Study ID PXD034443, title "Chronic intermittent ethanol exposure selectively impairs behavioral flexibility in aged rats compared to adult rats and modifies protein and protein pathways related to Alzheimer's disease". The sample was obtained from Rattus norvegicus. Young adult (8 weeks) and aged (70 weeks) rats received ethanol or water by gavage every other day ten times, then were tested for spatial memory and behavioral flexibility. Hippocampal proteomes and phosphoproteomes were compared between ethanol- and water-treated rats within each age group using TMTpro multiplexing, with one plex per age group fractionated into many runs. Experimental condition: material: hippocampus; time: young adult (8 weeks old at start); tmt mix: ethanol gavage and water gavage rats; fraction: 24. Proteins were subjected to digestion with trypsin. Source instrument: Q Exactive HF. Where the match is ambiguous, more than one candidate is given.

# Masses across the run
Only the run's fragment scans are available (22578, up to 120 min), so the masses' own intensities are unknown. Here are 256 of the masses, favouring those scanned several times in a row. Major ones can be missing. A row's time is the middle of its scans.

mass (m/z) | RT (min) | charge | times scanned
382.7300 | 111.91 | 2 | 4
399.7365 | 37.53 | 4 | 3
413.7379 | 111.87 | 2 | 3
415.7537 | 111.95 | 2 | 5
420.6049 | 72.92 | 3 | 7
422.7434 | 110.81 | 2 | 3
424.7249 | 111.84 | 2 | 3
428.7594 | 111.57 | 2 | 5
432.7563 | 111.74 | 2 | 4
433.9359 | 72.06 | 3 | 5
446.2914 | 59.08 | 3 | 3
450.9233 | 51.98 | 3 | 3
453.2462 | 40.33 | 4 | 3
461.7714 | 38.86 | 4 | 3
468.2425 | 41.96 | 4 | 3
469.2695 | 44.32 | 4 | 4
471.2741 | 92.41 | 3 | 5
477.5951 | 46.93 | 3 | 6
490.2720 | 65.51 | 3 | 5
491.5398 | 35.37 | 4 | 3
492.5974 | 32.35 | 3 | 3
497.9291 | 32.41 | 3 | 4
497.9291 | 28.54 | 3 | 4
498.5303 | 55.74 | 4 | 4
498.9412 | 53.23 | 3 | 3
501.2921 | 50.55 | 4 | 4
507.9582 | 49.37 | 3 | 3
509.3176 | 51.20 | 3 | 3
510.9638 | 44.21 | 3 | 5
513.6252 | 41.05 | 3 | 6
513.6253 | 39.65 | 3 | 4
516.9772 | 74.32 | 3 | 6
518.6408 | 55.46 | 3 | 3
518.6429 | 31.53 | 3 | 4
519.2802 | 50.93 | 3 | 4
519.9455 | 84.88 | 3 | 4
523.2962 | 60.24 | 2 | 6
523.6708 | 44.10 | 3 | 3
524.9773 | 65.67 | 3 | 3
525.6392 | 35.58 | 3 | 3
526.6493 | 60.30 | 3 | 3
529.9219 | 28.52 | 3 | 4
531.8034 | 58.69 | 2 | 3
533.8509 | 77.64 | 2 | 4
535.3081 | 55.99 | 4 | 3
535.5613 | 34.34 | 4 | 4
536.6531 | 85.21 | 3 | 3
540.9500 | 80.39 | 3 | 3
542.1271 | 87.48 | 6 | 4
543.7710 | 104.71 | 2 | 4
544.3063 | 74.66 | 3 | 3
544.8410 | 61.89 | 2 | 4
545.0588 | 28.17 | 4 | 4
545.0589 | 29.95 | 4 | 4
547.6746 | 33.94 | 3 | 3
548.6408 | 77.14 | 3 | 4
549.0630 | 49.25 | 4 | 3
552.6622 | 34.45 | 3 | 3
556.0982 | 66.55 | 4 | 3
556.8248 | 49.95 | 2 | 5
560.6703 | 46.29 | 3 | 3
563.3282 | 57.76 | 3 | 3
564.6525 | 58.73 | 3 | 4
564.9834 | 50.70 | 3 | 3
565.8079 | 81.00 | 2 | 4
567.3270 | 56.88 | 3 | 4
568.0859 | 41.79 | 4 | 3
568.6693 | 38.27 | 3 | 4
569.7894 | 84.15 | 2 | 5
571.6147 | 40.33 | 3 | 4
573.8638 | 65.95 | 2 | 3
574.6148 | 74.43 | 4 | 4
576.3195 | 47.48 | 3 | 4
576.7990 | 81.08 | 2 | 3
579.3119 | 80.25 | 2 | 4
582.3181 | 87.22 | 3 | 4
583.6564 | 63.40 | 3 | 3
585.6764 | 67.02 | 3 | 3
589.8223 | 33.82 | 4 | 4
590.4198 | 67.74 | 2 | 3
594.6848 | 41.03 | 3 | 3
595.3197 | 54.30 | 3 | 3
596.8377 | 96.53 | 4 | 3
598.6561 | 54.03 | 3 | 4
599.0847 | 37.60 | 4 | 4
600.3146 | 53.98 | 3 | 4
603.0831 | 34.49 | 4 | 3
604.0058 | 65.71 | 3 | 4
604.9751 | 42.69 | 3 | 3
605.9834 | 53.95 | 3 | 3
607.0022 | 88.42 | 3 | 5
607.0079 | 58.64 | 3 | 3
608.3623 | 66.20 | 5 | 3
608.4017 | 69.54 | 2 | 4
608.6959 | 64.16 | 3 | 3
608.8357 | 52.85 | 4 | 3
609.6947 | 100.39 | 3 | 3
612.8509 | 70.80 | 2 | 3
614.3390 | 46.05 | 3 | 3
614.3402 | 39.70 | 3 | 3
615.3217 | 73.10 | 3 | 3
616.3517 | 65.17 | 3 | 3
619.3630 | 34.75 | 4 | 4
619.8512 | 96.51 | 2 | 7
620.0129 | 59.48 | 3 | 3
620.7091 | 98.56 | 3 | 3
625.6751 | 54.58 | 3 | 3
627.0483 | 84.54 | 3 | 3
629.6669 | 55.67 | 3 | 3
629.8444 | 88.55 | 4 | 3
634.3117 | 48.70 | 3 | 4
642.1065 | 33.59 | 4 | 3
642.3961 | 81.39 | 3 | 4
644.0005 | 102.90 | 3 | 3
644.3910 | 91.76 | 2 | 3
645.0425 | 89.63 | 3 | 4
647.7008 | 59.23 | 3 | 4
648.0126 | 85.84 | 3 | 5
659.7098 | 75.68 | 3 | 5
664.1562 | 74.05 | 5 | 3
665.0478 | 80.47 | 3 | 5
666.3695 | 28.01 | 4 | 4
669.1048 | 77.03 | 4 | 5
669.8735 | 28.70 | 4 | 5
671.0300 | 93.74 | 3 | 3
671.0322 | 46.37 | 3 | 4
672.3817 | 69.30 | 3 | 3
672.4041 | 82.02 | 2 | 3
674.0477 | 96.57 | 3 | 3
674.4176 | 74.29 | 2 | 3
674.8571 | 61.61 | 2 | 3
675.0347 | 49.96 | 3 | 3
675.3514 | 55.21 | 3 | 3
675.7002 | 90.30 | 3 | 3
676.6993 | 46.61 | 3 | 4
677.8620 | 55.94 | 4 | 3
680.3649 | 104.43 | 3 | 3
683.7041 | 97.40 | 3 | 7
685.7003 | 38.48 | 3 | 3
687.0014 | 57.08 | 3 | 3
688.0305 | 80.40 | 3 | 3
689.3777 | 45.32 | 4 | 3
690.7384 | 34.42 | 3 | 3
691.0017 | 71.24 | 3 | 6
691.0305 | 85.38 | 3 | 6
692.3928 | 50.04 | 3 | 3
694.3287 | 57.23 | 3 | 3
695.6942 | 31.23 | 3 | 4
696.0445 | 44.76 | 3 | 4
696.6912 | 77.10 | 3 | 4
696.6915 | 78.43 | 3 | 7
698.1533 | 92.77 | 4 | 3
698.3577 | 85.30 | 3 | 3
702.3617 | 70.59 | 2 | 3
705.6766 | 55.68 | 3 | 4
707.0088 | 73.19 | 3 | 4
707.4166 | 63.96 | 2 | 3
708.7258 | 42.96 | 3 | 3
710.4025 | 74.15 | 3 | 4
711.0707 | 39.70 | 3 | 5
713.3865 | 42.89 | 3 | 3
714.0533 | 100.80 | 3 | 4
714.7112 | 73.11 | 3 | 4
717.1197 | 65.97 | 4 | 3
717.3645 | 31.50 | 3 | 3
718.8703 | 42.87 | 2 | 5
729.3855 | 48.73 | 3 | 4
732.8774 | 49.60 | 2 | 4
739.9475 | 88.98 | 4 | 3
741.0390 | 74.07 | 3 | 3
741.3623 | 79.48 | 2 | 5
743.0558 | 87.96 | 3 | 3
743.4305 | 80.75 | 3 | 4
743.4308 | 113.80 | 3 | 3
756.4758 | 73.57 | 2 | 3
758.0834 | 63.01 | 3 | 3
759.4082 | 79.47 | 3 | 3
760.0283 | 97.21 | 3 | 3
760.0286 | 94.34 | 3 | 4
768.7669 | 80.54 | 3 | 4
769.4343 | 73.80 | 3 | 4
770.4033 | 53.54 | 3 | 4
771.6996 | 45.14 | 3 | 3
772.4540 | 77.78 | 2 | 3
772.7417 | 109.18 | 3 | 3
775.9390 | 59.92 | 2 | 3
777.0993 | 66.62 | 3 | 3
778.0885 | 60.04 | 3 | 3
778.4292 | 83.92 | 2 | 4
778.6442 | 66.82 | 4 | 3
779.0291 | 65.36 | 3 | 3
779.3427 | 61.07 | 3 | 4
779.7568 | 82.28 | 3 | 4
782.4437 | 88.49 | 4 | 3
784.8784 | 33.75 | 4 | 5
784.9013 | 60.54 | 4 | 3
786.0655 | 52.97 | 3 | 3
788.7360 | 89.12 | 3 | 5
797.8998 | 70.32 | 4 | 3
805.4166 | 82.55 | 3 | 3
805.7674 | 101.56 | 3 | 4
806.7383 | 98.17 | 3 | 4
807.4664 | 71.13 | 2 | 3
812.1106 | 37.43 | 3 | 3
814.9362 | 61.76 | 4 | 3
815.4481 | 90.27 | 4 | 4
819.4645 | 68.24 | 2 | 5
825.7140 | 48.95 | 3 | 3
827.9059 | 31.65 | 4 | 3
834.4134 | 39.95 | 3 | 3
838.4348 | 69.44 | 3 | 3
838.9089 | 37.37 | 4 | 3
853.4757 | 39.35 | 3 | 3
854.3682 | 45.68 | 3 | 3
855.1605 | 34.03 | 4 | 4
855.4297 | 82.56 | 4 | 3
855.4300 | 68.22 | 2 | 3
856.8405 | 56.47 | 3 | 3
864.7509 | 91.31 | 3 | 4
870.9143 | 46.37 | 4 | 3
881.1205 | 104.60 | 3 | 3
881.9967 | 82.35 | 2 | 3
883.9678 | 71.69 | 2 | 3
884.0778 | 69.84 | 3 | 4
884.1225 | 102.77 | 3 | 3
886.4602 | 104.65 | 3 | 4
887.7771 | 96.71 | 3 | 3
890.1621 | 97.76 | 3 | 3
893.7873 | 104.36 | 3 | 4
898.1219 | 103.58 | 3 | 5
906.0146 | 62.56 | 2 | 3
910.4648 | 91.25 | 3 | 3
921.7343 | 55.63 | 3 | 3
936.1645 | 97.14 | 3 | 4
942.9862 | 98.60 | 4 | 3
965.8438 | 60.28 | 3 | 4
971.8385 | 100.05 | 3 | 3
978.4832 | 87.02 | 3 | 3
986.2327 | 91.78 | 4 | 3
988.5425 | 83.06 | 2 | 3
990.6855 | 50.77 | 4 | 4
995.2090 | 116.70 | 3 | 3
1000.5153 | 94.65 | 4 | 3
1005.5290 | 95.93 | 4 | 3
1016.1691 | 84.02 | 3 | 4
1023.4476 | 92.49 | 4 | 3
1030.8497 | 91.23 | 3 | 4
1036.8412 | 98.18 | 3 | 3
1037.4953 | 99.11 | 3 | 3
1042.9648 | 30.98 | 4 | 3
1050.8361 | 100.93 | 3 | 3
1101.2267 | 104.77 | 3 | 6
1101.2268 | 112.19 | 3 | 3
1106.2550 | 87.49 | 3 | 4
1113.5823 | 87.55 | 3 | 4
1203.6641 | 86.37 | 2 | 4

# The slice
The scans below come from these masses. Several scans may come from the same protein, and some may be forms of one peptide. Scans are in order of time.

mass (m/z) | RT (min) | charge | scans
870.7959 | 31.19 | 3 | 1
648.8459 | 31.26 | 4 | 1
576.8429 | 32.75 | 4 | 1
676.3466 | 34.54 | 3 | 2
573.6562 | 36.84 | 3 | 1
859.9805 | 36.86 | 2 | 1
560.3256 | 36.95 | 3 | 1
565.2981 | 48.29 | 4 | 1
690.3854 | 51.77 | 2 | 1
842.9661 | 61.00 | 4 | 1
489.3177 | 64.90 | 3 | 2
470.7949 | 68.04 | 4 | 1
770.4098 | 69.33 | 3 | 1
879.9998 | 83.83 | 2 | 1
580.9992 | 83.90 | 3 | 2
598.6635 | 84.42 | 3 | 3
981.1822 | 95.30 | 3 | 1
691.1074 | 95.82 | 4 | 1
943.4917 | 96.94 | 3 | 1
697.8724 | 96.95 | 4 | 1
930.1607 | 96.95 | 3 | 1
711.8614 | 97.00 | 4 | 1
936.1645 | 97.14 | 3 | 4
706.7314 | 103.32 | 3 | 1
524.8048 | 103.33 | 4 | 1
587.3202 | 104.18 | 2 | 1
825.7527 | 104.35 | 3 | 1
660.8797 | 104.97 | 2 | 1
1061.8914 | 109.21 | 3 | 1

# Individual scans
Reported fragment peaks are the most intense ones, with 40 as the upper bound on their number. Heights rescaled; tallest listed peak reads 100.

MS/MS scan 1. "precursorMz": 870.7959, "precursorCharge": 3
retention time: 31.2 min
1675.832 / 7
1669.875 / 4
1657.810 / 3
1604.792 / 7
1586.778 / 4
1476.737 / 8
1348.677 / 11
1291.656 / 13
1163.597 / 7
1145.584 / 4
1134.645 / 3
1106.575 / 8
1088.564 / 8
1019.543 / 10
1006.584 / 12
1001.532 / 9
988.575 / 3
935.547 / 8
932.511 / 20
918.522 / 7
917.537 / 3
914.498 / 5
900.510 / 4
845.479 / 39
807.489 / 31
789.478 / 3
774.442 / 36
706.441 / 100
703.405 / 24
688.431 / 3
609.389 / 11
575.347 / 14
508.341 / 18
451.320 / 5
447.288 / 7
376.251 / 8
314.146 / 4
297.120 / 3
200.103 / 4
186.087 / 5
Top candidate: [+304.2071]-AAQQAASSSGQGQQAQTPTGK[+304.2071]
Est. probability: 99%
Other contenders: nothing close
From: non-specific serine/threonine protein kinase (Csnk1a1, A0ABK0LL64)
Ions assigned: internal GQ = 186.087, internal AQ = 200.103, internal QGQ = 314.146, b1 = 376.251, b2 = 447.288, y1 = 451.320, y2 = 508.341, b3 = 575.347, y3 = 609.389, y4-H2O = 688.431, b4 = 703.405, y4 = 706.441, b5 = 774.442, y5-H2O = 789.478, y5 = 807.489, b6 = 845.479, b7-H2O = 914.498, y6-H2O = 917.537, y6-NH3 = 918.522, b7 = 932.511, y6 = 935.547, y7-H2O = 988.575, b8-H2O = 1001.532, y7 = 1006.584, b8 = 1019.543, b9-H2O = 1088.564, b9 = 1106.575, y8 = 1134.645, b10-H2O = 1145.584, b10 = 1163.597, b11 = 1291.656, b12 = 1348.677, b13 = 1476.737, b14-H2O = 1586.778, b14 = 1604.792, b15-H2O = 1657.810, b15 = 1675.832

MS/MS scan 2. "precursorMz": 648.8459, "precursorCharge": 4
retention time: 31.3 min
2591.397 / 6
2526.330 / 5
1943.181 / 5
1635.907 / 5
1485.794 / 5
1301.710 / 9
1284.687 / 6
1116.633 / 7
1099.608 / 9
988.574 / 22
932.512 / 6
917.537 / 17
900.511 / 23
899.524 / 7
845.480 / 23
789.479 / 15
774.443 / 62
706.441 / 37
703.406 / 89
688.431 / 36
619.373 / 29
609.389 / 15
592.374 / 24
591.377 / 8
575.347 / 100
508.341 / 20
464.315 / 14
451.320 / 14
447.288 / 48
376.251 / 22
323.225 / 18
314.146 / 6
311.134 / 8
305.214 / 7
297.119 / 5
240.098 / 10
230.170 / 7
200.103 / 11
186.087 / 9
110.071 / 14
Relative to scan 1, the neutral mass is about 18.01 Da lighter. The peaks in common include scan 1's b4, b5, b6, b7, y1, y2, y3 and y4. Shifted by that mass: that scan's y5 to 789.479, y6 to 917.537, y7 to 988.574, y8 to 1116.633.
Top candidate: [+304.2071]-AAQQAASSSGQGQQAQT[-18.0106]PTGK[+304.2071]
Est. probability: 85%
Other contenders: nothing close
From: non-specific serine/threonine protein kinase (Csnk1a1, A0ABK0LL64)
Ions assigned: internal GQ = 186.087, internal AQ = 200.103, tag ion = 305.214, internal QGQ = 314.146, b1 = 376.251, b2 = 447.288, y1 = 451.320, y2 = 508.341, b3 = 575.347, y3-H2O = 591.377, y3 = 609.389, y4-H2O = 688.431, b4 = 703.406, y4 = 706.441, b5 = 774.443, y5 = 789.479, b6 = 845.480, y6-H2O = 899.524, y6-NH3 = 900.511, y6 = 917.537, b7 = 932.512, y7 = 988.574, y8-NH3 = 1099.608, y8 = 1116.633, y10-NH3 = 1284.687, y10 = 1301.710

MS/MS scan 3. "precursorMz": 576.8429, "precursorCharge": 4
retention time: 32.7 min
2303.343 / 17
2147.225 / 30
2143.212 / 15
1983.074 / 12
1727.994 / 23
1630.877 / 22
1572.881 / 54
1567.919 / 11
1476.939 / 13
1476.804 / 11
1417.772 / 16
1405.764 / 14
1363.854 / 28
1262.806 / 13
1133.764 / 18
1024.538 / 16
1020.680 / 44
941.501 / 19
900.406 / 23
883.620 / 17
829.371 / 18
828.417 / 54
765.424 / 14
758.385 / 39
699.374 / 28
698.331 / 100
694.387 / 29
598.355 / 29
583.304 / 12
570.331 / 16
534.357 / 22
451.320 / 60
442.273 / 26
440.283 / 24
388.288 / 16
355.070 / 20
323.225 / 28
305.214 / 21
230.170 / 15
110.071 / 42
Top candidate: [+304.2071]-HQEELTELHK[+304.2071]K[+304.2071]
Est. probability: 99%
Other contenders: nothing close
From: Autophagy-related protein 16-1 (Atg16l1, A0A0G2K9U6)
Ions assigned: immonium H = 110.071, tag ion = 305.214, b1 = 442.273, y1 = 451.320, b2 = 570.331, b3 = 699.374, b4 = 828.417, y2 = 883.620, b5 = 941.501, y3 = 1020.680, b6-H2O = 1024.538, y4 = 1133.764, y5 = 1262.806, y6 = 1363.854, y7 = 1476.939

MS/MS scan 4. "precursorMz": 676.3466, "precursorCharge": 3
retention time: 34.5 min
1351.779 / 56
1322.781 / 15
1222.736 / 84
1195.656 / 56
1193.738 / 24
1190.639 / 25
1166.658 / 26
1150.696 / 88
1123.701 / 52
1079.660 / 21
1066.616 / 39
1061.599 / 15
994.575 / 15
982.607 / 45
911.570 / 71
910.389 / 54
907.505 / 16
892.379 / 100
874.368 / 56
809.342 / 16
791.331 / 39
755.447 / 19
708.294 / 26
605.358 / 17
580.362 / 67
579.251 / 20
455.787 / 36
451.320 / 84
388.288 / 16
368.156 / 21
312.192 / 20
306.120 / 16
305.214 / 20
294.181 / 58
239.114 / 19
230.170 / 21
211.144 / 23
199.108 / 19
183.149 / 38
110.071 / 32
Top candidate: HTEPNETTPLTEPEK[+304.2071]
Est. probability: 99%
Other contenders: nothing close
From: Neural cell adhesion molecule 1 (Ncam1, P13596)
Ions assigned: immonium H = 110.071, b2 = 239.114, internal TPL-H2O = 294.181, tag ion = 305.214, internal TPL = 312.192, b3 = 368.156, y1 = 451.320, b5 = 579.251, y2 = 580.362, b6 = 708.294, b7-H2O = 791.331, b7 = 809.342, b8-H2O = 892.379, y5 = 907.505, b8 = 910.389

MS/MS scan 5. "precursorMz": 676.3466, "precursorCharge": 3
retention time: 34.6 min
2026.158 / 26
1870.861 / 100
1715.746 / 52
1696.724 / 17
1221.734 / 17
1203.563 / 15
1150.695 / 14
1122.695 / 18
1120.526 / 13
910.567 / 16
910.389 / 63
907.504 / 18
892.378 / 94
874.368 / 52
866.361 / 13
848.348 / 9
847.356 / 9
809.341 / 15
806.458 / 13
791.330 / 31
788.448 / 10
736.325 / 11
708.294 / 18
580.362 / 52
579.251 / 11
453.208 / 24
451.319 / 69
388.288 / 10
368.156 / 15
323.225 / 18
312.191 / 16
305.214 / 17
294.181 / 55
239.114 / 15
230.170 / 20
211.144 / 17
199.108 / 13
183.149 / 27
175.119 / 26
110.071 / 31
The same precursor as scan 4 and at about the same time. Shared peaks include scan 4's b3, b5, b6, b7, b8, y1, y2 and y5.
Top candidate: HTEPNETTPLTEPEK[+304.2071]
Est. probability: 99%
Other contenders: nothing close
From: Neural cell adhesion molecule 1 (Ncam1, P13596)
Ions assigned: immonium H = 110.071, internal PL-CO = 183.149, internal TP = 199.108, internal PL = 211.144, b2 = 239.114, internal TPL-H2O = 294.181, tag ion = 305.214, internal TPL = 312.191, b3 = 368.156, y1 = 451.319, b5 = 579.251, y2 = 580.362, b6 = 708.294, y4-H2O = 788.448, b7-H2O = 791.330, y4 = 806.458, b7 = 809.341, b8-H2O = 892.378, y5 = 907.504, b8 = 910.389, b10 = 1120.526, b11-H2O = 1203.563

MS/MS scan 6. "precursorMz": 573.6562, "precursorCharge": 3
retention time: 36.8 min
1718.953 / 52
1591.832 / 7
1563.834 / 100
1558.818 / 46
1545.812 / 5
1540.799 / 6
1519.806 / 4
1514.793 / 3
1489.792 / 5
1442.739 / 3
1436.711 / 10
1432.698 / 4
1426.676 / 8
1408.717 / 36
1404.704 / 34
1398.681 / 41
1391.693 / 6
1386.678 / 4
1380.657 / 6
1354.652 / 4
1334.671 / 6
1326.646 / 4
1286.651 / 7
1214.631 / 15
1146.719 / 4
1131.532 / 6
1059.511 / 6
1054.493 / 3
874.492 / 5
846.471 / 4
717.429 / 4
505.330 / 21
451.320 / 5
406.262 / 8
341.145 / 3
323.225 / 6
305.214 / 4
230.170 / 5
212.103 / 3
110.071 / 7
Top candidate: unknown

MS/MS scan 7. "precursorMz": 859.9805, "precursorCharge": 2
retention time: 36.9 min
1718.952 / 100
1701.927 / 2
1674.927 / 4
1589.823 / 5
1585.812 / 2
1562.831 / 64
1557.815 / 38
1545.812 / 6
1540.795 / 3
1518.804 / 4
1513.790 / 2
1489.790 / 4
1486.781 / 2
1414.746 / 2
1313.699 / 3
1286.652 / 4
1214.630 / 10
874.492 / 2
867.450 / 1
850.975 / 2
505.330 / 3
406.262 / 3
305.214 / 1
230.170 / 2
Top candidate: [+304.2071]-TVPNEATQTK[+304.2071] with a sodium ion in place of a proton (+21.982 Da); the site is not settled
Est. probability: 40%
Other contenders: nothing close
From: Neural cell adhesion molecule 1 (Ncam1, P13596), if the peptide is right
Ions assigned: tag ion = 305.214, b1 = 406.262, b2 = 505.330, precursor-H2O^2 = 850.975, b5 = 867.450, y8 = 1214.630, y9 = 1313.699, precursor = 1718.952

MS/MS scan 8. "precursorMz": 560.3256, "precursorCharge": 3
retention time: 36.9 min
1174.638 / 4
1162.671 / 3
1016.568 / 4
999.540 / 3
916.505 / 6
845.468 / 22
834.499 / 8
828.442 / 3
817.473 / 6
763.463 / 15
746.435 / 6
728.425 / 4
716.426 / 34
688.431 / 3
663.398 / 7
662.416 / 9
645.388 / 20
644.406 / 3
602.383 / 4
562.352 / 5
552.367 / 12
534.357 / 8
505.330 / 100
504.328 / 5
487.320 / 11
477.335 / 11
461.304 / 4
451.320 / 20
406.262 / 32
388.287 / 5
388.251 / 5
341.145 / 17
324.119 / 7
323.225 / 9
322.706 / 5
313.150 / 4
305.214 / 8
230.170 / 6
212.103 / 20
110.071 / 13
Top candidate: [+304.2071]-TVPNEATQT[-18.0106]K[+304.2071]
Est. probability: 50%
Other contenders: [+304.2071]-TVPNEAT[-18.0106]QTK[+304.2071], probability 30%
The fragments leave the site open.
From: Neural cell adhesion molecule 1 (Ncam1, P13596), if the peptide is right
Ions assigned under the best match: internal PN = 212.103, tag ion = 305.214, internal TQT[-18.0106] = 313.150, y3-H2O^2 = 322.706, internal PNE = 341.145, b1 = 406.262, y1 = 451.320, a2 = 477.335, b2-H2O = 487.320, b2 = 505.330, y2 = 534.357, b3 = 602.383, y3-H2O = 644.406, y3-NH3 = 645.388, y3 = 662.416, a4 = 688.431, b4 = 716.426, y4-NH3 = 746.435, y4 = 763.463, y5-NH3 = 817.473, b5-NH3 = 828.442, y5 = 834.499, b5 = 845.468, b6 = 916.505, b7-H2O = 999.540, y8 = 1174.638

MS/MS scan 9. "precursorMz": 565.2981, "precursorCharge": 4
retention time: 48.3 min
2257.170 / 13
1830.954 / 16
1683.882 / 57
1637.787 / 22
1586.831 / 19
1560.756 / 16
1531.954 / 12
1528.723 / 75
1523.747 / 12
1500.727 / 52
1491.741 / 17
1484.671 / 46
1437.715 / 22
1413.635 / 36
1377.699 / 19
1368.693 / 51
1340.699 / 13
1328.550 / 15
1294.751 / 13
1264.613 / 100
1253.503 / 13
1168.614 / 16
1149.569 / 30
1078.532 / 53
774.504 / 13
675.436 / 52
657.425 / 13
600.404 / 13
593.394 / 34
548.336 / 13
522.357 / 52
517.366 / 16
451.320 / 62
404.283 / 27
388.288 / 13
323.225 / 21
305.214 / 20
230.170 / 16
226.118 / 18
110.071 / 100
Top candidate: [+304.2071]-VLTGVAGEDAEC[+57.0215]HAAK[+304.2071] with a sodium ion in place of a proton (+21.982 Da); the site is not settled
Est. probability: 90%
Other contenders: nothing close
From: Importin 7 (Predicted), isoform CRA_c (Ipo7, A6I801)
Ions assigned: immonium H = 110.071, tag ion = 305.214, b1 = 404.283, y1 = 451.320, b2 = 517.366, y2 = 522.357, y3 = 593.394, b3-H2O = 600.404, b4-H2O = 657.425, b4 = 675.436, b5 = 774.504, b9 = 1168.614, a11 = 1340.699, b11 = 1368.693, y10 = 1413.635, y11 = 1484.671, a12 = 1500.727, b12 = 1528.723

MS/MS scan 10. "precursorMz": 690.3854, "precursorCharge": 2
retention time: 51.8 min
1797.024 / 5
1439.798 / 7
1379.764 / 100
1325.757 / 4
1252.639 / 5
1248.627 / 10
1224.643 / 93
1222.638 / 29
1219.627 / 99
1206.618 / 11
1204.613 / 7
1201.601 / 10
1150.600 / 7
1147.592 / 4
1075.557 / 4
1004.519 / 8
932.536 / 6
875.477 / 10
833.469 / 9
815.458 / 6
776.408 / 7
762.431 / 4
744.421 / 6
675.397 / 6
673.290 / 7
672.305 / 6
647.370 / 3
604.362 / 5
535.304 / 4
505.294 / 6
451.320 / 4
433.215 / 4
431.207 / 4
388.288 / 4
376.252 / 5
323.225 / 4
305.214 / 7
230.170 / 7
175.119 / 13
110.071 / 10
Top candidate: [+304.2071]-AEVASAVC[+57.0215]LR
Est. probability: 99%
Other contenders: nothing close
From: Dual E2 ubiquitin-conjugating enzyme/E3 ubiquitin-protein ligase BIRC6 (Birc6, A0A0G2JZ53)
Ions assigned: y1 = 175.119, tag ion = 305.214, b1 = 376.252, y3-NH3 = 431.207, b2 = 505.294, b3 = 604.362, b4 = 675.397, b5-H2O = 744.421, b5 = 762.431, y7 = 776.408, b6-H2O = 815.458, b6 = 833.469, y8 = 875.477, b7 = 932.536, y9 = 1004.519, precursor = 1379.764

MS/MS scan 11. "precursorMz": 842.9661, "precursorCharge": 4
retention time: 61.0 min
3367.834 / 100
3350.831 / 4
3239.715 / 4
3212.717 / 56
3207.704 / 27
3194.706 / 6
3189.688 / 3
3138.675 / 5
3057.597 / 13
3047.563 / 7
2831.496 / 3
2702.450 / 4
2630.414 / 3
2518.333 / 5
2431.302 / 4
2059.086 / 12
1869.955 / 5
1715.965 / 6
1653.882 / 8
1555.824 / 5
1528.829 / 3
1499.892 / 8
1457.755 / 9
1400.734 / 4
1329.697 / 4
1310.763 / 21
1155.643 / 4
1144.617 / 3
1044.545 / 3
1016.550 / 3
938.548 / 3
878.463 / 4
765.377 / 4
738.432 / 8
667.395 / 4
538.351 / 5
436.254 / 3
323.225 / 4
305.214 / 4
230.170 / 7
Top candidate: [+304.2071]-MAEELK[+304.2071]PMDTDK[+304.2071]ESIAESK[+304.2071]
Est. probability: 99%
Other contenders: nothing close
From: Protein O-GlcNAcase (Oga, Q8VIJ5)
Ions assigned: tag ion = 305.214, b1 = 436.254, y2 = 538.351, y3 = 667.395, y4 = 738.432, b4 = 765.377, b5 = 878.463, y6 = 938.548, b6 = 1310.763, y8 = 1499.892, b9 = 1653.882, y10 = 1715.965, b11 = 1869.955, y13 = 2059.086, b13 = 2431.302, b14 = 2518.333, b16 = 2702.450, b17 = 2831.496

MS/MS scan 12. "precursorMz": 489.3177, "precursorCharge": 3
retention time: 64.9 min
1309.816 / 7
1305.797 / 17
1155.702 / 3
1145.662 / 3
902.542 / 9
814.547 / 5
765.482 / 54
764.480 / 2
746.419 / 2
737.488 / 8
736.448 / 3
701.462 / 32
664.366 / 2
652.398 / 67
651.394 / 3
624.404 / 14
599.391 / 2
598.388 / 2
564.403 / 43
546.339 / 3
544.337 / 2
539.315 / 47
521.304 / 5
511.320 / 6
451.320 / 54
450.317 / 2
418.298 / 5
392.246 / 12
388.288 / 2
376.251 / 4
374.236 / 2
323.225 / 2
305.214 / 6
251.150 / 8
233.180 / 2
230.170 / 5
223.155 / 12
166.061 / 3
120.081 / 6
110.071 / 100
Top candidate: [+304.2071]-SFLIHIK[+304.2071]
Est. probability: 90%
Other contenders: [+304.2071]-SFIIHLK[+304.2071], probability 5%
The I/L forms fit the peaks equally well.
From: Dual E2 ubiquitin-conjugating enzyme/E3 ubiquitin-protein ligase BIRC6 (Birc6, A0A0G2JZ53)
Ions assigned under the best match: immonium H = 110.071, immonium F = 120.081, internal IH-CO = 223.155, internal IH = 251.150, tag ion = 305.214, b1 = 392.246, y1 = 451.320, a2 = 511.320, b2-H2O = 521.304, b2 = 539.315, y2 = 564.403, a3 = 624.404, b3 = 652.398, y3 = 701.462, a4 = 737.488, b4 = 765.482, y4 = 814.547, b5 = 902.542

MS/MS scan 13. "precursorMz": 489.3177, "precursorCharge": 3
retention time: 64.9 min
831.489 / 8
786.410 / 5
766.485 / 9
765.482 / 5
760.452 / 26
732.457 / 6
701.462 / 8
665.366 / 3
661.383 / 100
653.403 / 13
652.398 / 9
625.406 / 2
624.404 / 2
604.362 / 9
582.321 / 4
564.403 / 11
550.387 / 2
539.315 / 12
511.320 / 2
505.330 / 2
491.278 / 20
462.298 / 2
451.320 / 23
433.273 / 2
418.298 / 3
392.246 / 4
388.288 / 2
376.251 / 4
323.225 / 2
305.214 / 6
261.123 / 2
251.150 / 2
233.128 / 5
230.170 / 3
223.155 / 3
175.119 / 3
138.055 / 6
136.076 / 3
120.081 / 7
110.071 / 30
Same precursor as scan 12 and at about the same time. Shared peaks include scan 12's b1, b2, b3, b4, y1, y2 and y3.
Top candidate: [+304.2071]-SFLIHIK[+304.2071]
Est. probability: 90%
Other contenders: [+304.2071]-SFIIHLK[+304.2071], probability 5%
The I/L forms fit the peaks equally well.
From: Dual E2 ubiquitin-conjugating enzyme/E3 ubiquitin-protein ligase BIRC6 (Birc6, A0A0G2JZ53)
Ions assigned under the best match: immonium H = 110.071, immonium F = 120.081, tag ion = 305.214, b1 = 392.246, y1 = 451.320, a2 = 511.320, b2 = 539.315, y2 = 564.403, a3 = 624.404, b3 = 652.398, y3 = 701.462, b4 = 765.482

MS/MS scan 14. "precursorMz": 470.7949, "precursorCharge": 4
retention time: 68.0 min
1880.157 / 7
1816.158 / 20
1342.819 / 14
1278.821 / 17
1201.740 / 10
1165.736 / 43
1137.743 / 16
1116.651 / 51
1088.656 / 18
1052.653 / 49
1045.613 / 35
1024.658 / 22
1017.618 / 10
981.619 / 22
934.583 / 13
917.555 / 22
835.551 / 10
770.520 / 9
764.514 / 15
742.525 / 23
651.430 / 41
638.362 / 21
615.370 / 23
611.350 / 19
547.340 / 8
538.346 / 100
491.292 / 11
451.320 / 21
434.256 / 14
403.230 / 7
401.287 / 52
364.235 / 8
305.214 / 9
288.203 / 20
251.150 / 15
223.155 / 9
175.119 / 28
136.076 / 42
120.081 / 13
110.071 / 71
Top candidate: [+304.2071]-IRPVM[+15.9949]QALLHIIR
Est. probability: 98%
Other contenders: nothing close
From: Importin 7 (Predicted), isoform CRA_c (Ipo7, A6I801)
Ions assigned: immonium H = 110.071, y1 = 175.119, internal LH-CO = 223.155, internal LH = 251.150, y2 = 288.203, tag ion = 305.214, internal LLH = 364.235, y3 = 401.287, y4 = 538.346, b8^2 = 615.370, y5 = 651.430, a4 = 742.525, y6 = 764.514, b4 = 770.520, y7 = 835.551, b5 = 917.555, b6-CH4SO = 981.619, a6 = 1017.618, b6 = 1045.613, b7-CH4SO = 1052.653, a7 = 1088.656, b7 = 1116.651, b8-CH4SO = 1165.736, b9-CH4SO = 1278.821, b9 = 1342.819, precursor = 1880.157

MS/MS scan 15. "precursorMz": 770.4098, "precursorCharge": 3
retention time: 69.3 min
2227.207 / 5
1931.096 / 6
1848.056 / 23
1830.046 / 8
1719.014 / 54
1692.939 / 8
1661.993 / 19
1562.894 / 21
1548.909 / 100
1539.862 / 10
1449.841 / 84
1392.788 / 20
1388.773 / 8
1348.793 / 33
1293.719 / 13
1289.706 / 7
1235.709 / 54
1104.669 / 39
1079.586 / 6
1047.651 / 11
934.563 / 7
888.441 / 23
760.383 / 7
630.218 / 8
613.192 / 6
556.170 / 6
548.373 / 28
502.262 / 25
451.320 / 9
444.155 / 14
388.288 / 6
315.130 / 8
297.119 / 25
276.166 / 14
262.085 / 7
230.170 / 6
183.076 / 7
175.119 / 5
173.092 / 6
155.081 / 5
Top candidate: EANM[+15.9949]EGIVTIMGLK[+304.2071]PETR
Est. probability: 99%
Other contenders: nothing close
From: Neural cell adhesion molecule 1 (Ncam1, P13596)
Ions assigned: a2 = 173.092, y1 = 175.119, b2-H2O = 183.076, internal NM[+15.9949] = 262.085, y2 = 276.166, b3-H2O = 297.119, b3 = 315.130, b4-H2O = 444.155, y4 = 502.262, b6-H2O = 630.218, y5 = 934.563, y6 = 1047.651, y7 = 1104.669, y8 = 1235.709, y9 = 1348.793, y10 = 1449.841, y11 = 1548.909, y12 = 1661.993, y13 = 1719.014, y14-H2O = 1830.046, y14 = 1848.056, y15-CH4SO = 1931.096

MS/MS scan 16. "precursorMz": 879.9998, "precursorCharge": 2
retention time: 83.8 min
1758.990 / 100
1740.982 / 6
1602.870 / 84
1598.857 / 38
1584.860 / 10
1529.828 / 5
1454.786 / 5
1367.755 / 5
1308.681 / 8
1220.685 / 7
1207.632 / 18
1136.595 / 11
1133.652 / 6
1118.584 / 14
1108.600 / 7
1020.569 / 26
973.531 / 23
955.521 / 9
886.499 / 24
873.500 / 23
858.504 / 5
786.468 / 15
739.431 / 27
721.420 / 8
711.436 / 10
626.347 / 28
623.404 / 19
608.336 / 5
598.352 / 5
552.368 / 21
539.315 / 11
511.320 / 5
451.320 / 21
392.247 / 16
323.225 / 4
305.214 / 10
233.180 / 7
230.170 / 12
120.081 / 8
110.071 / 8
Top candidate: [+304.2071]-SFSIFSYATK[+304.2071]
Est. probability: 99%
Other contenders: nothing close
From: C-reactive protein (Crp, P48199)
Ions assigned: immonium F = 120.081, tag ion = 305.214, b1 = 392.247, y1 = 451.320, a2 = 511.320, b2 = 539.315, y2 = 552.368, a3 = 598.352, b3-H2O = 608.336, y3 = 623.404, b3 = 626.347, a4 = 711.436, b4-H2O = 721.420, b4 = 739.431, y4 = 786.468, a5 = 858.504, y5 = 873.500, b5 = 886.499, b6-H2O = 955.521, b6 = 973.531, y6 = 1020.569, a7 = 1108.600, b7-H2O = 1118.584, y7 = 1133.652, b7 = 1136.595, b8 = 1207.632, y8 = 1220.685, b9 = 1308.681, y9 = 1367.755, precursor = 1758.990

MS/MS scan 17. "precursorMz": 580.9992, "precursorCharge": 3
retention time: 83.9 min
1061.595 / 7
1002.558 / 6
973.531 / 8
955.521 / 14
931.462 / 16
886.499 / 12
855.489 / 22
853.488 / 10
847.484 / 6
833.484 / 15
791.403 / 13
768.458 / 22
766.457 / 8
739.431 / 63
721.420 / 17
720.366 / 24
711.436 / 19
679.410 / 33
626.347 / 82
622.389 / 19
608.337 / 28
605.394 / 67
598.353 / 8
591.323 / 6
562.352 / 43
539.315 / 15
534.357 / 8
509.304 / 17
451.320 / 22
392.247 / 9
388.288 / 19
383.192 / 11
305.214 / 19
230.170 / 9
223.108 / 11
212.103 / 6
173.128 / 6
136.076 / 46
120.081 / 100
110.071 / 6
Against scan 16, this peptide measures about 18.01 Da lighter. Recurring here: scan 16's b1, b2, b3, b4, b5, b6 and y1. Moved by the same mass: that scan's y2 to 534.357, y3 to 605.394, y4 to 768.458, y5 to 855.489, y6 to 1002.558.
Top candidate: [+304.2071]-SFSIFSYAT[-18.0106]K[+304.2071]
Est. probability: 90%
Other contenders: nothing close
From: C-reactive protein (Crp, P48199)
Ions assigned: immonium F = 120.081, immonium Y = 136.076, tag ion = 305.214, b1 = 392.247, y1 = 451.320, y2 = 534.357, b2 = 539.315, a3 = 598.353, y3 = 605.394, b3-H2O = 608.337, b3 = 626.347, a4 = 711.436, b4-H2O = 721.420, b4 = 739.431, y4 = 768.458, y5 = 855.489, b5 = 886.499, b6-H2O = 955.521, b6 = 973.531, y6 = 1002.558

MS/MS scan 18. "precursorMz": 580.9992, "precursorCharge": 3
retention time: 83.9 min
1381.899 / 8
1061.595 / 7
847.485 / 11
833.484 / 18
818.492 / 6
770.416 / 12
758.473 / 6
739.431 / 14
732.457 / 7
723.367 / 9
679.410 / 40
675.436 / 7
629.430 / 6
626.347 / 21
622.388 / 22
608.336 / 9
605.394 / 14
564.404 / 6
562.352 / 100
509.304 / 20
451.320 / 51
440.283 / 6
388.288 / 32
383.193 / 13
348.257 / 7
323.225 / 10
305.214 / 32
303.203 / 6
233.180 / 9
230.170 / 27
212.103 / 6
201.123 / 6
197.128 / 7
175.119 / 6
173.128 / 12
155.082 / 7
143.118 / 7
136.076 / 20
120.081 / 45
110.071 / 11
Top candidate: [+304.2071]-SFSIFSYAT[-18.0106]K[+304.2071]
Est. probability: 35%
Other contenders: nothing close
From: C-reactive protein (Crp, P48199), if the peptide is right
Ions assigned: immonium F = 120.081, immonium Y = 136.076, y3^2 = 303.203, tag ion = 305.214, y1 = 451.320, y3 = 605.394, b3-H2O = 608.336, b3 = 626.347, b4 = 739.431

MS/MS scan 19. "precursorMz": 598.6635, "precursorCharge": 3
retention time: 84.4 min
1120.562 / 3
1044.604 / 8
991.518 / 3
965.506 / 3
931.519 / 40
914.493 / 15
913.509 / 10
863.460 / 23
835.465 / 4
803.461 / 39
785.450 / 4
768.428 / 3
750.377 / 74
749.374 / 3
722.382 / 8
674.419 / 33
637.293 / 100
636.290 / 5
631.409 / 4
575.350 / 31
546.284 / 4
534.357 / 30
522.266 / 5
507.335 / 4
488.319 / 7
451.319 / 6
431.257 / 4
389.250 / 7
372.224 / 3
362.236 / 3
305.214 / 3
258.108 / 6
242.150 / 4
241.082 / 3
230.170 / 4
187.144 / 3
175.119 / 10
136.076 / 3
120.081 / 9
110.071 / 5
Top candidate: [+304.2071]-GC[+57.0215]DLLQEVSVTIR
Est. probability: 99%
Other contenders: nothing close
From: Dual E2 ubiquitin-conjugating enzyme/E3 ubiquitin-protein ligase BIRC6 (Birc6, A0A0G2JZ53)
Ions assigned: y1 = 175.119, internal LQ = 242.150, internal QE = 258.108, tag ion = 305.214, b1 = 362.236, y3-NH3 = 372.224, y3 = 389.250, y4 = 488.319, b2 = 522.266, y5 = 575.350, b3 = 637.293, y6 = 674.419, a4 = 722.382, b4 = 750.377, y7-H2O = 785.450, y7 = 803.461, a5 = 835.465, b5 = 863.460, y8-H2O = 913.509, y8-NH3 = 914.493, y8 = 931.519, b6 = 991.518, y9 = 1044.604, b7 = 1120.562

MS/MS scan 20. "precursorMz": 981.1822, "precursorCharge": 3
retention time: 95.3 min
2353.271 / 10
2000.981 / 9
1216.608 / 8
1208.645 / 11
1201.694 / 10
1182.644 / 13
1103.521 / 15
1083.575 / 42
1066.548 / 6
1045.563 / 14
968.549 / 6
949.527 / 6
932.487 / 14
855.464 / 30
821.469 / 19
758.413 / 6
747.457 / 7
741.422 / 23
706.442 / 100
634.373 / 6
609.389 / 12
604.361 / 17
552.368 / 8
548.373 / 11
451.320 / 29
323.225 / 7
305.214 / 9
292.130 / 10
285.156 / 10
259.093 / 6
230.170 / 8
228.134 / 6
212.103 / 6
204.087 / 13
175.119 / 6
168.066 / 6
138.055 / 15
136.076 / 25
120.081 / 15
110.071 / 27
Top candidate: LNGLSSDSTIDILYQLGTTQDPGTK[+304.2071]
Est. probability: 90%
Other contenders: nothing close
From: Dual E2 ubiquitin-conjugating enzyme/E3 ubiquitin-protein ligase BIRC6 (Birc6, A0A0G2JZ53)
Ions assigned: immonium Y = 136.076, b2 = 228.134, b3 = 285.156, internal YQ = 292.130, tag ion = 305.214, y1 = 451.320, y2 = 552.368, y3 = 609.389, y4 = 706.442, y5 = 821.469, y6 = 949.527, b11 = 1103.521, y9 = 1208.645, b12 = 1216.608

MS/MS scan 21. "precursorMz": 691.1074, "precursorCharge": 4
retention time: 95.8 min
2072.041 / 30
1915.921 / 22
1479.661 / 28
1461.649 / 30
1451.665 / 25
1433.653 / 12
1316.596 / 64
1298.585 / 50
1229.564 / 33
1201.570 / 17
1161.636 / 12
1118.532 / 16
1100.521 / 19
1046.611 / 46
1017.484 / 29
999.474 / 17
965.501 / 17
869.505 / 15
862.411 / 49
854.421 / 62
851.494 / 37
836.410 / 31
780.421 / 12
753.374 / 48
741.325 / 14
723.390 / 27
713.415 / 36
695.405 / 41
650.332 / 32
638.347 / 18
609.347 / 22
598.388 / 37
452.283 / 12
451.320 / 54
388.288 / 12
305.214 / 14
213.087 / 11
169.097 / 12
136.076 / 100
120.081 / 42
Top candidate: [+304.2071]-TEDPDLPAFYFDPLINPISHR
Est. probability: 90%
Other contenders: nothing close
From: Pre-mRNA-processing-splicing factor 8 (Prpf8, G3V6H2)
Ions assigned: immonium F = 120.081, immonium Y = 136.076, tag ion = 305.214, y5 = 609.347, b3 = 650.332, y6 = 723.390, internal PAFYFD = 741.325, b5 = 862.411, y9 = 1046.611, y10 = 1161.636

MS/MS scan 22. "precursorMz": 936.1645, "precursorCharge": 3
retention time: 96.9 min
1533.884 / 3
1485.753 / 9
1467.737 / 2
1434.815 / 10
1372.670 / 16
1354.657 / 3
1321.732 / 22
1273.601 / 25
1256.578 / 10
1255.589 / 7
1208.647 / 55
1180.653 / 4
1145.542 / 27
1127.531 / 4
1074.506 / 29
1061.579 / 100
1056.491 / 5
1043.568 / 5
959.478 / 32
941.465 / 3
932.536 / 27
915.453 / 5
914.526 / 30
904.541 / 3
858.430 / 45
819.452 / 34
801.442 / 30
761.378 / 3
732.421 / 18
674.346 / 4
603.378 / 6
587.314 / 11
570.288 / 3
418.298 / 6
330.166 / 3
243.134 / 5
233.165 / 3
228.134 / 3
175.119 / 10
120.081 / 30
Top candidate: [+304.2071]-IGQESLEFILVQADTPSSPSIDR
Est. probability: 99%
Other contenders: nothing close
From: Neural cell adhesion molecule 1 (Ncam1, P13596)
Ions assigned: immonium F = 120.081, y1 = 175.119, internal VQ = 228.134, internal LE = 243.134, internal ESL = 330.166, b1 = 418.298, y5-NH3 = 570.288, y5 = 587.314, b3 = 603.378, y6 = 674.346, b4 = 732.421, y7 = 761.378, b5-H2O = 801.442, b5 = 819.452, y8 = 858.430, a6 = 904.541, b6-H2O = 914.526, b6 = 932.536, y9-H2O = 941.465, y9 = 959.478, b7-H2O = 1043.568, y10-H2O = 1056.491, b7 = 1061.579, y10 = 1074.506, y11-H2O = 1127.531, y11 = 1145.542, a8 = 1180.653, b8 = 1208.647, y12-H2O = 1255.589, y12-NH3 = 1256.578, y12 = 1273.601, b9 = 1321.732, y13-H2O = 1354.657, y13 = 1372.670, b10 = 1434.815, y14-H2O = 1467.737, y14 = 1485.753, b11 = 1533.884

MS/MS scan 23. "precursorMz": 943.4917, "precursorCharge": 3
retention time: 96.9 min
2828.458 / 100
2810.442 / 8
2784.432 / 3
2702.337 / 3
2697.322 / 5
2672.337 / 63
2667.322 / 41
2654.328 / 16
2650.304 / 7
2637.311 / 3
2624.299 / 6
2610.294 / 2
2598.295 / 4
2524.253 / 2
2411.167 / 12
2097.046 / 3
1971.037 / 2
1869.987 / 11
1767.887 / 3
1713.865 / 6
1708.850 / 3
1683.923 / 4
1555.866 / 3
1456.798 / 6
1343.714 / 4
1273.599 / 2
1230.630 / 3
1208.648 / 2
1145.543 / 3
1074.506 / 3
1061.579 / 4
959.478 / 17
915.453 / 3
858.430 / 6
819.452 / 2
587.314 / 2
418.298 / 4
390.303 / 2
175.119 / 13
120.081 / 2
Top candidate: none found

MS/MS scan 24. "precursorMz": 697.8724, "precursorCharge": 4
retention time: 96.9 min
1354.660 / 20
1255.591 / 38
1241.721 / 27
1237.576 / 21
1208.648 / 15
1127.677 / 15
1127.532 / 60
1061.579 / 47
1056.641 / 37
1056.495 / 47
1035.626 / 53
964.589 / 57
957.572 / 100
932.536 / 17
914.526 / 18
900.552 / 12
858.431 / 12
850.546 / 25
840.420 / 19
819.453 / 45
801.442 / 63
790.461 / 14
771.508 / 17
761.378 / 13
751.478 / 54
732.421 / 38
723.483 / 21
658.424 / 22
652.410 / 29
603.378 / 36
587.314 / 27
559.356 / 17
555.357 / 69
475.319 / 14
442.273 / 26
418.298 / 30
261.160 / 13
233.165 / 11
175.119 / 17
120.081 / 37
Top candidate: unknown

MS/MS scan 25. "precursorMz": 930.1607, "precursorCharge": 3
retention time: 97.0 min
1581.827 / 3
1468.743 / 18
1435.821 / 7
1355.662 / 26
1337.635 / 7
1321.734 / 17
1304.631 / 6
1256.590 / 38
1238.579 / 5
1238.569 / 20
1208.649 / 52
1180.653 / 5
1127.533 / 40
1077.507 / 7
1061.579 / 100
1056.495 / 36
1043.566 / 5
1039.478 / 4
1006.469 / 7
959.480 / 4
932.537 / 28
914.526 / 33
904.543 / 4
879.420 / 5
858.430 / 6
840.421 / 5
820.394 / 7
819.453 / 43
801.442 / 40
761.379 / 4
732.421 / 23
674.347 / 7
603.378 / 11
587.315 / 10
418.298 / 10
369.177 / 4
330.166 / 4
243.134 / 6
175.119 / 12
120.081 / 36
Against scan 22, this peptide measures about 18.01 Da lighter. Recurring here: scan 22's b8, b9, y1, y5, y6, y7, y8 and y9. Shifted by that mass: that scan's y10 to 1056.495, y11 to 1127.533.
Top candidate: [+304.2071]-IGQESLEFILVQAD[-18.0106]TPSSPSIDR
Est. probability: 85%
Other contenders: [+304.2071]-IGQESLEFILVQADT[-18.0106]PSSPSIDR, probability 5%
The fragments leave the site open.
From: Neural cell adhesion molecule 1 (Ncam1, P13596)
Ions assigned under the best match: immonium F = 120.081, y1 = 175.119, internal LE = 243.134, internal ESL = 330.166, internal PSSP = 369.177, b1 = 418.298, y5 = 587.315, b3 = 603.378, y6 = 674.347, b4 = 732.421, y7 = 761.379, b5-H2O = 801.442, b5 = 819.453, y8-H2O = 840.421, y8 = 858.430, a6 = 904.543, b6-H2O = 914.526, b6 = 932.537, y9 = 959.480, y10-NH3 = 1039.478, b7-H2O = 1043.566, y10 = 1056.495, b7 = 1061.579, y11 = 1127.533, a8 = 1180.653, b8 = 1208.649, y12-NH3 = 1238.569, b9 = 1321.734, y13-NH3 = 1337.635

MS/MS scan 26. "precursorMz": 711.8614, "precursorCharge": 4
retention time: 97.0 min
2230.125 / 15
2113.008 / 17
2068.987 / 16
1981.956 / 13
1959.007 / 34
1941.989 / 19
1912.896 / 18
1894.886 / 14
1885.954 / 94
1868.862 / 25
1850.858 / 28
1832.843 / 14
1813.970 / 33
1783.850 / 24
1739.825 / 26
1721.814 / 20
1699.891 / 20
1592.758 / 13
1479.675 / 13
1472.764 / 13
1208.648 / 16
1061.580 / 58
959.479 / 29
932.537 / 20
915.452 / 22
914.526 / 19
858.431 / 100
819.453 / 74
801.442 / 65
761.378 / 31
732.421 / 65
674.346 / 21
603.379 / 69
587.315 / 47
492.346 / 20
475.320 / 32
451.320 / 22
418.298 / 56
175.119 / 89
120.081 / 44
Top candidate: not identified

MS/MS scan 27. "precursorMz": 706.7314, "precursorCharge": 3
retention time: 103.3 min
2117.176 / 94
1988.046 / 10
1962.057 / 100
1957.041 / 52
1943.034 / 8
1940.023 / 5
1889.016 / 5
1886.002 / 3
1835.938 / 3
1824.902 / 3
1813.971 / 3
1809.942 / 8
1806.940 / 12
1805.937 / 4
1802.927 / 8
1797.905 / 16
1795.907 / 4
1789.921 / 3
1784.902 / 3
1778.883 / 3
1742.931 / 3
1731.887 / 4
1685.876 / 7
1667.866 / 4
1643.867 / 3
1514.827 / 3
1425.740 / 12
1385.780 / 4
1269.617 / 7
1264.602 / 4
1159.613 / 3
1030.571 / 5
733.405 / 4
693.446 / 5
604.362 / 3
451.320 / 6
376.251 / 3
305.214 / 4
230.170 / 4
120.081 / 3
Top candidate: [+304.2071]-AVEELLESLDLEK[+304.2071] + a sodium ion in place of a proton (+21.982 Da) (site open)
Est. probability: 40%
Other contenders: nothing close
From: Unconventional myosin-XVIIIa (Myo18a, D3ZFD0), if the peptide is right
Ions assigned: tag ion = 305.214, b1 = 376.251, y1 = 451.320, b3 = 604.362, y3 = 693.446, b4 = 733.405, y7 = 1159.613, y9 = 1385.780, b10 = 1425.740, y10 = 1514.827, y11 = 1643.867, b12 = 1667.866, y12 = 1742.931

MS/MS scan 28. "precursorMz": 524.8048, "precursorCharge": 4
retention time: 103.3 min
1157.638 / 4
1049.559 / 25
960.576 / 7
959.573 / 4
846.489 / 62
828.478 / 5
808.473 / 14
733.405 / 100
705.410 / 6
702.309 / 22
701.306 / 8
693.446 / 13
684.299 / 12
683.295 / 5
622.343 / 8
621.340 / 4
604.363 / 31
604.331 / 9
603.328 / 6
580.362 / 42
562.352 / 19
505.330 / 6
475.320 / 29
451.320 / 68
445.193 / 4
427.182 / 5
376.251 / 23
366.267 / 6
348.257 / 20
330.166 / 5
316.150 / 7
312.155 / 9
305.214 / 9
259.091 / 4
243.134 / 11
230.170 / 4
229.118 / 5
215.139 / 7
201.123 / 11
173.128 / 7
Top candidate: [+304.2071]-AVEELLESLDLEK[+304.2071]
Est. probability: 99%
Other contenders: nothing close
From: Unconventional myosin-XVIIIa (Myo18a, D3ZFD0)
Ions assigned: internal SL-CO = 173.128, internal SL = 201.123, internal EL-CO = 215.139, internal VE = 229.118, internal EL = 243.134, internal EE = 259.091, tag ion = 305.214, internal LES-H2O = 312.155, internal SLD = 316.150, internal LES = 330.166, a1 = 348.257, b1 = 376.251, internal ESLD = 445.193, y1 = 451.320, b2 = 475.320, y2-H2O = 562.352, y2 = 580.362, b3 = 604.363, y3 = 693.446, a4 = 705.410, b4 = 733.405, y4 = 808.473, b5-H2O = 828.478, b5 = 846.489, b6 = 959.573, b8-H2O = 1157.638

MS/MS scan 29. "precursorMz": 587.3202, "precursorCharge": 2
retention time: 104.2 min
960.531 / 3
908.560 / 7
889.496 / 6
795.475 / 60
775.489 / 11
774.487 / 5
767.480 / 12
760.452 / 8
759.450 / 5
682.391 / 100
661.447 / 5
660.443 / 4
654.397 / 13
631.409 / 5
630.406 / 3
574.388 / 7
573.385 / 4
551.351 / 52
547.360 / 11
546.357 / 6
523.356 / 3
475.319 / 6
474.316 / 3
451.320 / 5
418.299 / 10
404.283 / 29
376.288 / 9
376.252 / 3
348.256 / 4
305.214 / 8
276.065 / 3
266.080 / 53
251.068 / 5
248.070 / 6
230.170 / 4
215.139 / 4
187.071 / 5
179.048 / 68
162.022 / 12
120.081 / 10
Top candidate: [+304.2071]-VFMLLSC[+57.0215]
Est. probability: 99%
Other contenders: nothing close
From: Dual E2 ubiquitin-conjugating enzyme/E3 ubiquitin-protein ligase BIRC6 (Birc6, A0A0G2JZ53)
Ions assigned: immonium F = 120.081, y1 = 179.048, y2-H2O = 248.070, y2 = 266.080, tag ion = 305.214, a1 = 376.288, b1 = 404.283, a2 = 523.356, b2 = 551.351, a3 = 654.397, b3 = 682.391, a4 = 767.480, b4 = 795.475, b5 = 908.560

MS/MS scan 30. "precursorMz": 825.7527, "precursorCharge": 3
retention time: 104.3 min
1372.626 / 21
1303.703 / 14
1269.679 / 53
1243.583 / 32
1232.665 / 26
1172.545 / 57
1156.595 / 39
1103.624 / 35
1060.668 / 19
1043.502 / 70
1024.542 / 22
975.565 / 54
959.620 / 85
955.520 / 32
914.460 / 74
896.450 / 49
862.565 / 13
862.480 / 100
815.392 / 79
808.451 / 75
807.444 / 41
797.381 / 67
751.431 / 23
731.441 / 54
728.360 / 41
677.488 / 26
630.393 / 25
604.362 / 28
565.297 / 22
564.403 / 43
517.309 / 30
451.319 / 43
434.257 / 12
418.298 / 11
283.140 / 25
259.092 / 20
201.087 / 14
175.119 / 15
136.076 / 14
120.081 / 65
Top candidate: [+304.2071]-EMYSVEEAEQLMTLISAAR
Est. probability: 99%
Other contenders: nothing close
From: Protein O-GlcNAcase (Oga, Q8VIJ5)
Ions assigned: immonium Y = 136.076, y1 = 175.119, internal EA = 201.087, internal EE = 259.092, b1 = 434.257, y5 = 517.309, b2 = 565.297, y6 = 630.393, b3 = 728.360, y7 = 731.441, b4-H2O = 797.381, b4 = 815.392, y8 = 862.480, b5-H2O = 896.450, b5 = 914.460, y9 = 975.565, b6 = 1043.502, y10 = 1103.624, b7 = 1172.545, y11 = 1232.665, b8 = 1243.583, y12 = 1303.703, b9 = 1372.626

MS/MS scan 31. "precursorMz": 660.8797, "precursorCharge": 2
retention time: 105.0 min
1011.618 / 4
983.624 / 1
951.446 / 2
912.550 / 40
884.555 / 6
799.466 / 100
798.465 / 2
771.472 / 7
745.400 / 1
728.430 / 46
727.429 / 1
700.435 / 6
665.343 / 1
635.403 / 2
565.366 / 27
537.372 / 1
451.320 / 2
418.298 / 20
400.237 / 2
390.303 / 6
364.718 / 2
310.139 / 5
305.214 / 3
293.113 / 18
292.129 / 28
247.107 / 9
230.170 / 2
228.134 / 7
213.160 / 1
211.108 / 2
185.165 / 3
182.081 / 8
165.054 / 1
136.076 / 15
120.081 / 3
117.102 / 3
Top candidate: [+304.2071]-IFYALVQY
Est. probability: 99%
Other contenders: nothing close
From: Importin 7 (Predicted), isoform CRA_c (Ipo7, A6I801)
Ions assigned: immonium F = 120.081, immonium Y = 136.076, y1 = 182.081, internal LV-CO = 185.165, internal LV = 213.160, internal VQ = 228.134, y2-H2O = 292.129, y2-NH3 = 293.113, tag ion = 305.214, y2 = 310.139, a1 = 390.303, b1 = 418.298, a2 = 537.372, b2 = 565.366, a3 = 700.435, b3 = 728.430, a4 = 771.472, b4 = 799.466, a5 = 884.555, b5 = 912.550, a6 = 983.624, b6 = 1011.618

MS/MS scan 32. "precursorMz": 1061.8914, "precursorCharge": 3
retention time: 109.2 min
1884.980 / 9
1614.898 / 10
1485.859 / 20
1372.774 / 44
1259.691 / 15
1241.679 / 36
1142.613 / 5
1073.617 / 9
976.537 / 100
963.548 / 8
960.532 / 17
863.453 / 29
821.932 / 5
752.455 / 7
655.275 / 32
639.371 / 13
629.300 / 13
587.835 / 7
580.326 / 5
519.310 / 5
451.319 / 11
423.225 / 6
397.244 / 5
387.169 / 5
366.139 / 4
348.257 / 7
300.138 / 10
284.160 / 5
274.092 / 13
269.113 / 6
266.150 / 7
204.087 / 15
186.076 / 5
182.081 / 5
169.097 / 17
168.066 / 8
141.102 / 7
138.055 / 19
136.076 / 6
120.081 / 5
Top candidate: [+304.2071]-AQNSSALPSVLLELLSQSC[+57.0215]LIPAMSSY
Est. probability: 90%
Other contenders: nothing close
From: Dual E2 ubiquitin-conjugating enzyme/E3 ubiquitin-protein ligase BIRC6 (Birc6, A0A0G2JZ53)
Ions assigned: immonium Y = 136.076, internal PA-CO = 141.102, internal PA = 169.097, y1 = 182.081, internal PSV-H2O = 266.150, y2 = 269.113, internal PSV = 284.160, internal PAM = 300.138, a1 = 348.257, internal PAMS = 387.169, internal LPSV = 397.244, internal PSVLLE = 639.371, y6 = 655.275, b6 = 863.453, b7 = 976.537, b9-H2O = 1142.613, b10-H2O = 1241.679, b10 = 1259.691, b11 = 1372.774, b12 = 1485.859, b13 = 1614.898

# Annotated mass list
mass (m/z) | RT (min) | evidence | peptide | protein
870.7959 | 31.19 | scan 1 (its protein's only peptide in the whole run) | [+304.2071]-AAQQAASSSGQGQQAQTPTGK[+304.2071] | Csnk1a1 (rests on one peptide)
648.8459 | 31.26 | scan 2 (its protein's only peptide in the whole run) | [+304.2071]-AAQQAASSSGQGQQAQT[-18.0106]PTGK[+304.2071] | Csnk1a1 (rests on one peptide)
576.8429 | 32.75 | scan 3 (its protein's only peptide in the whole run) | [+304.2071]-HQEELTELHK[+304.2071]K[+304.2071] | Atg16l1 (rests on one peptide)
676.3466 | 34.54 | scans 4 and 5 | HTEPNETTPLTEPEK[+304.2071] | Ncam1
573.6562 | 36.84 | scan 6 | unlabelled | -
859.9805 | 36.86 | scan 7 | [+304.2071]-TVPNEATQTK[+304.2071] plus a sodium ion in place of a proton (+21.982 Da), site not determined (only a guess) | Ncam1, if the peptide is right
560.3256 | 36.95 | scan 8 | [+304.2071]-TVPNEATQT[-18.0106]K[+304.2071] (only a guess) | Ncam1, if the peptide is right
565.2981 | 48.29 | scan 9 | [+304.2071]-VLTGVAGEDAEC[+57.0215]HAAK[+304.2071] plus a sodium ion in place of a proton (+21.982 Da), site not determined | Ipo7
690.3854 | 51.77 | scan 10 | [+304.2071]-AEVASAVC[+57.0215]LR | Birc6
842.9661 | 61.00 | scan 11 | [+304.2071]-MAEELK[+304.2071]PMDTDK[+304.2071]ESIAESK[+304.2071] | Oga
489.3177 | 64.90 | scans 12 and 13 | [+304.2071]-SFLIHIK[+304.2071] | Birc6
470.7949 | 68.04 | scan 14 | [+304.2071]-IRPVM[+15.9949]QALLHIIR | Ipo7
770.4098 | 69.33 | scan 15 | EANM[+15.9949]EGIVTIMGLK[+304.2071]PETR | Ncam1
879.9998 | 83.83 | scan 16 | [+304.2071]-SFSIFSYATK[+304.2071] | Crp
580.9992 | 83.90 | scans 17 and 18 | [+304.2071]-SFSIFSYAT[-18.0106]K[+304.2071] | Crp
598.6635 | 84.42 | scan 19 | [+304.2071]-GC[+57.0215]DLLQEVSVTIR | Birc6
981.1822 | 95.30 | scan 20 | LNGLSSDSTIDILYQLGTTQDPGTK[+304.2071] | Birc6
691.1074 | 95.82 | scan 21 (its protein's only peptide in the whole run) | [+304.2071]-TEDPDLPAFYFDPLINPISHR | Prpf8 (rests on one peptide)
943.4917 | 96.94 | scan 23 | unlabelled | -
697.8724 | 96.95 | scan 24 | unlabelled | -
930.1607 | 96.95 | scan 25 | [+304.2071]-IGQESLEFILVQAD[-18.0106]TPSSPSIDR (site uncertain) | Ncam1
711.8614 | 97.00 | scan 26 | unlabelled | -
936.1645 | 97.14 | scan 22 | [+304.2071]-IGQESLEFILVQADTPSSPSIDR | Ncam1
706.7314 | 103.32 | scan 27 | [+304.2071]-AVEELLESLDLEK[+304.2071] with a sodium ion in place of a proton (+21.982 Da) (unlocalised) (only a guess) | Myo18a, if the peptide is right
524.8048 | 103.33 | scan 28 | [+304.2071]-AVEELLESLDLEK[+304.2071] | Myo18a
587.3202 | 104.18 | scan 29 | [+304.2071]-VFMLLSC[+57.0215] | Birc6
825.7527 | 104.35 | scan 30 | [+304.2071]-EMYSVEEAEQLMTLISAAR | Oga
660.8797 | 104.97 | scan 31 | [+304.2071]-IFYALVQY | Ipo7
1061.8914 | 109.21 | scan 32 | [+304.2071]-AQNSSALPSVLLELLSQSC[+57.0215]LIPAMSSY | Birc6

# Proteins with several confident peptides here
- Scans 4, 5, 15, 22 and 25: 3 peptides of Neural cell adhesion molecule 1 (Ncam1, P13596). These scans cover residues 496-518, 565-582 and 806-820 of its 858 residues. Scans 7 and 8 may belong here too.
- Scans 9, 14 and 31: 3 peptides of Importin 7 (Predicted), isoform CRA_c (Ipo7, A6I801). These scans cover residues 206-213, 539-551 and 725-740 of its 1038 residues.
- Scans 10, 12, 13, 19, 20, 29 and 32: 6 peptides of Dual E2 ubiquitin-conjugating enzyme/E3 ubiquitin-protein ligase BIRC6 (Birc6, A0A0G2JZ53). These scans cover residues 1293-1299, 1366-1378, 2198-2204, 3362-3371, 3513-3537 and 4441-4467 of its 4949 residues.
- Scans 11 and 30: 2 peptides of Protein O-GlcNAcase (Oga, Q8VIJ5). These scans cover residues 109-127 and 492-510 of its 916 residues.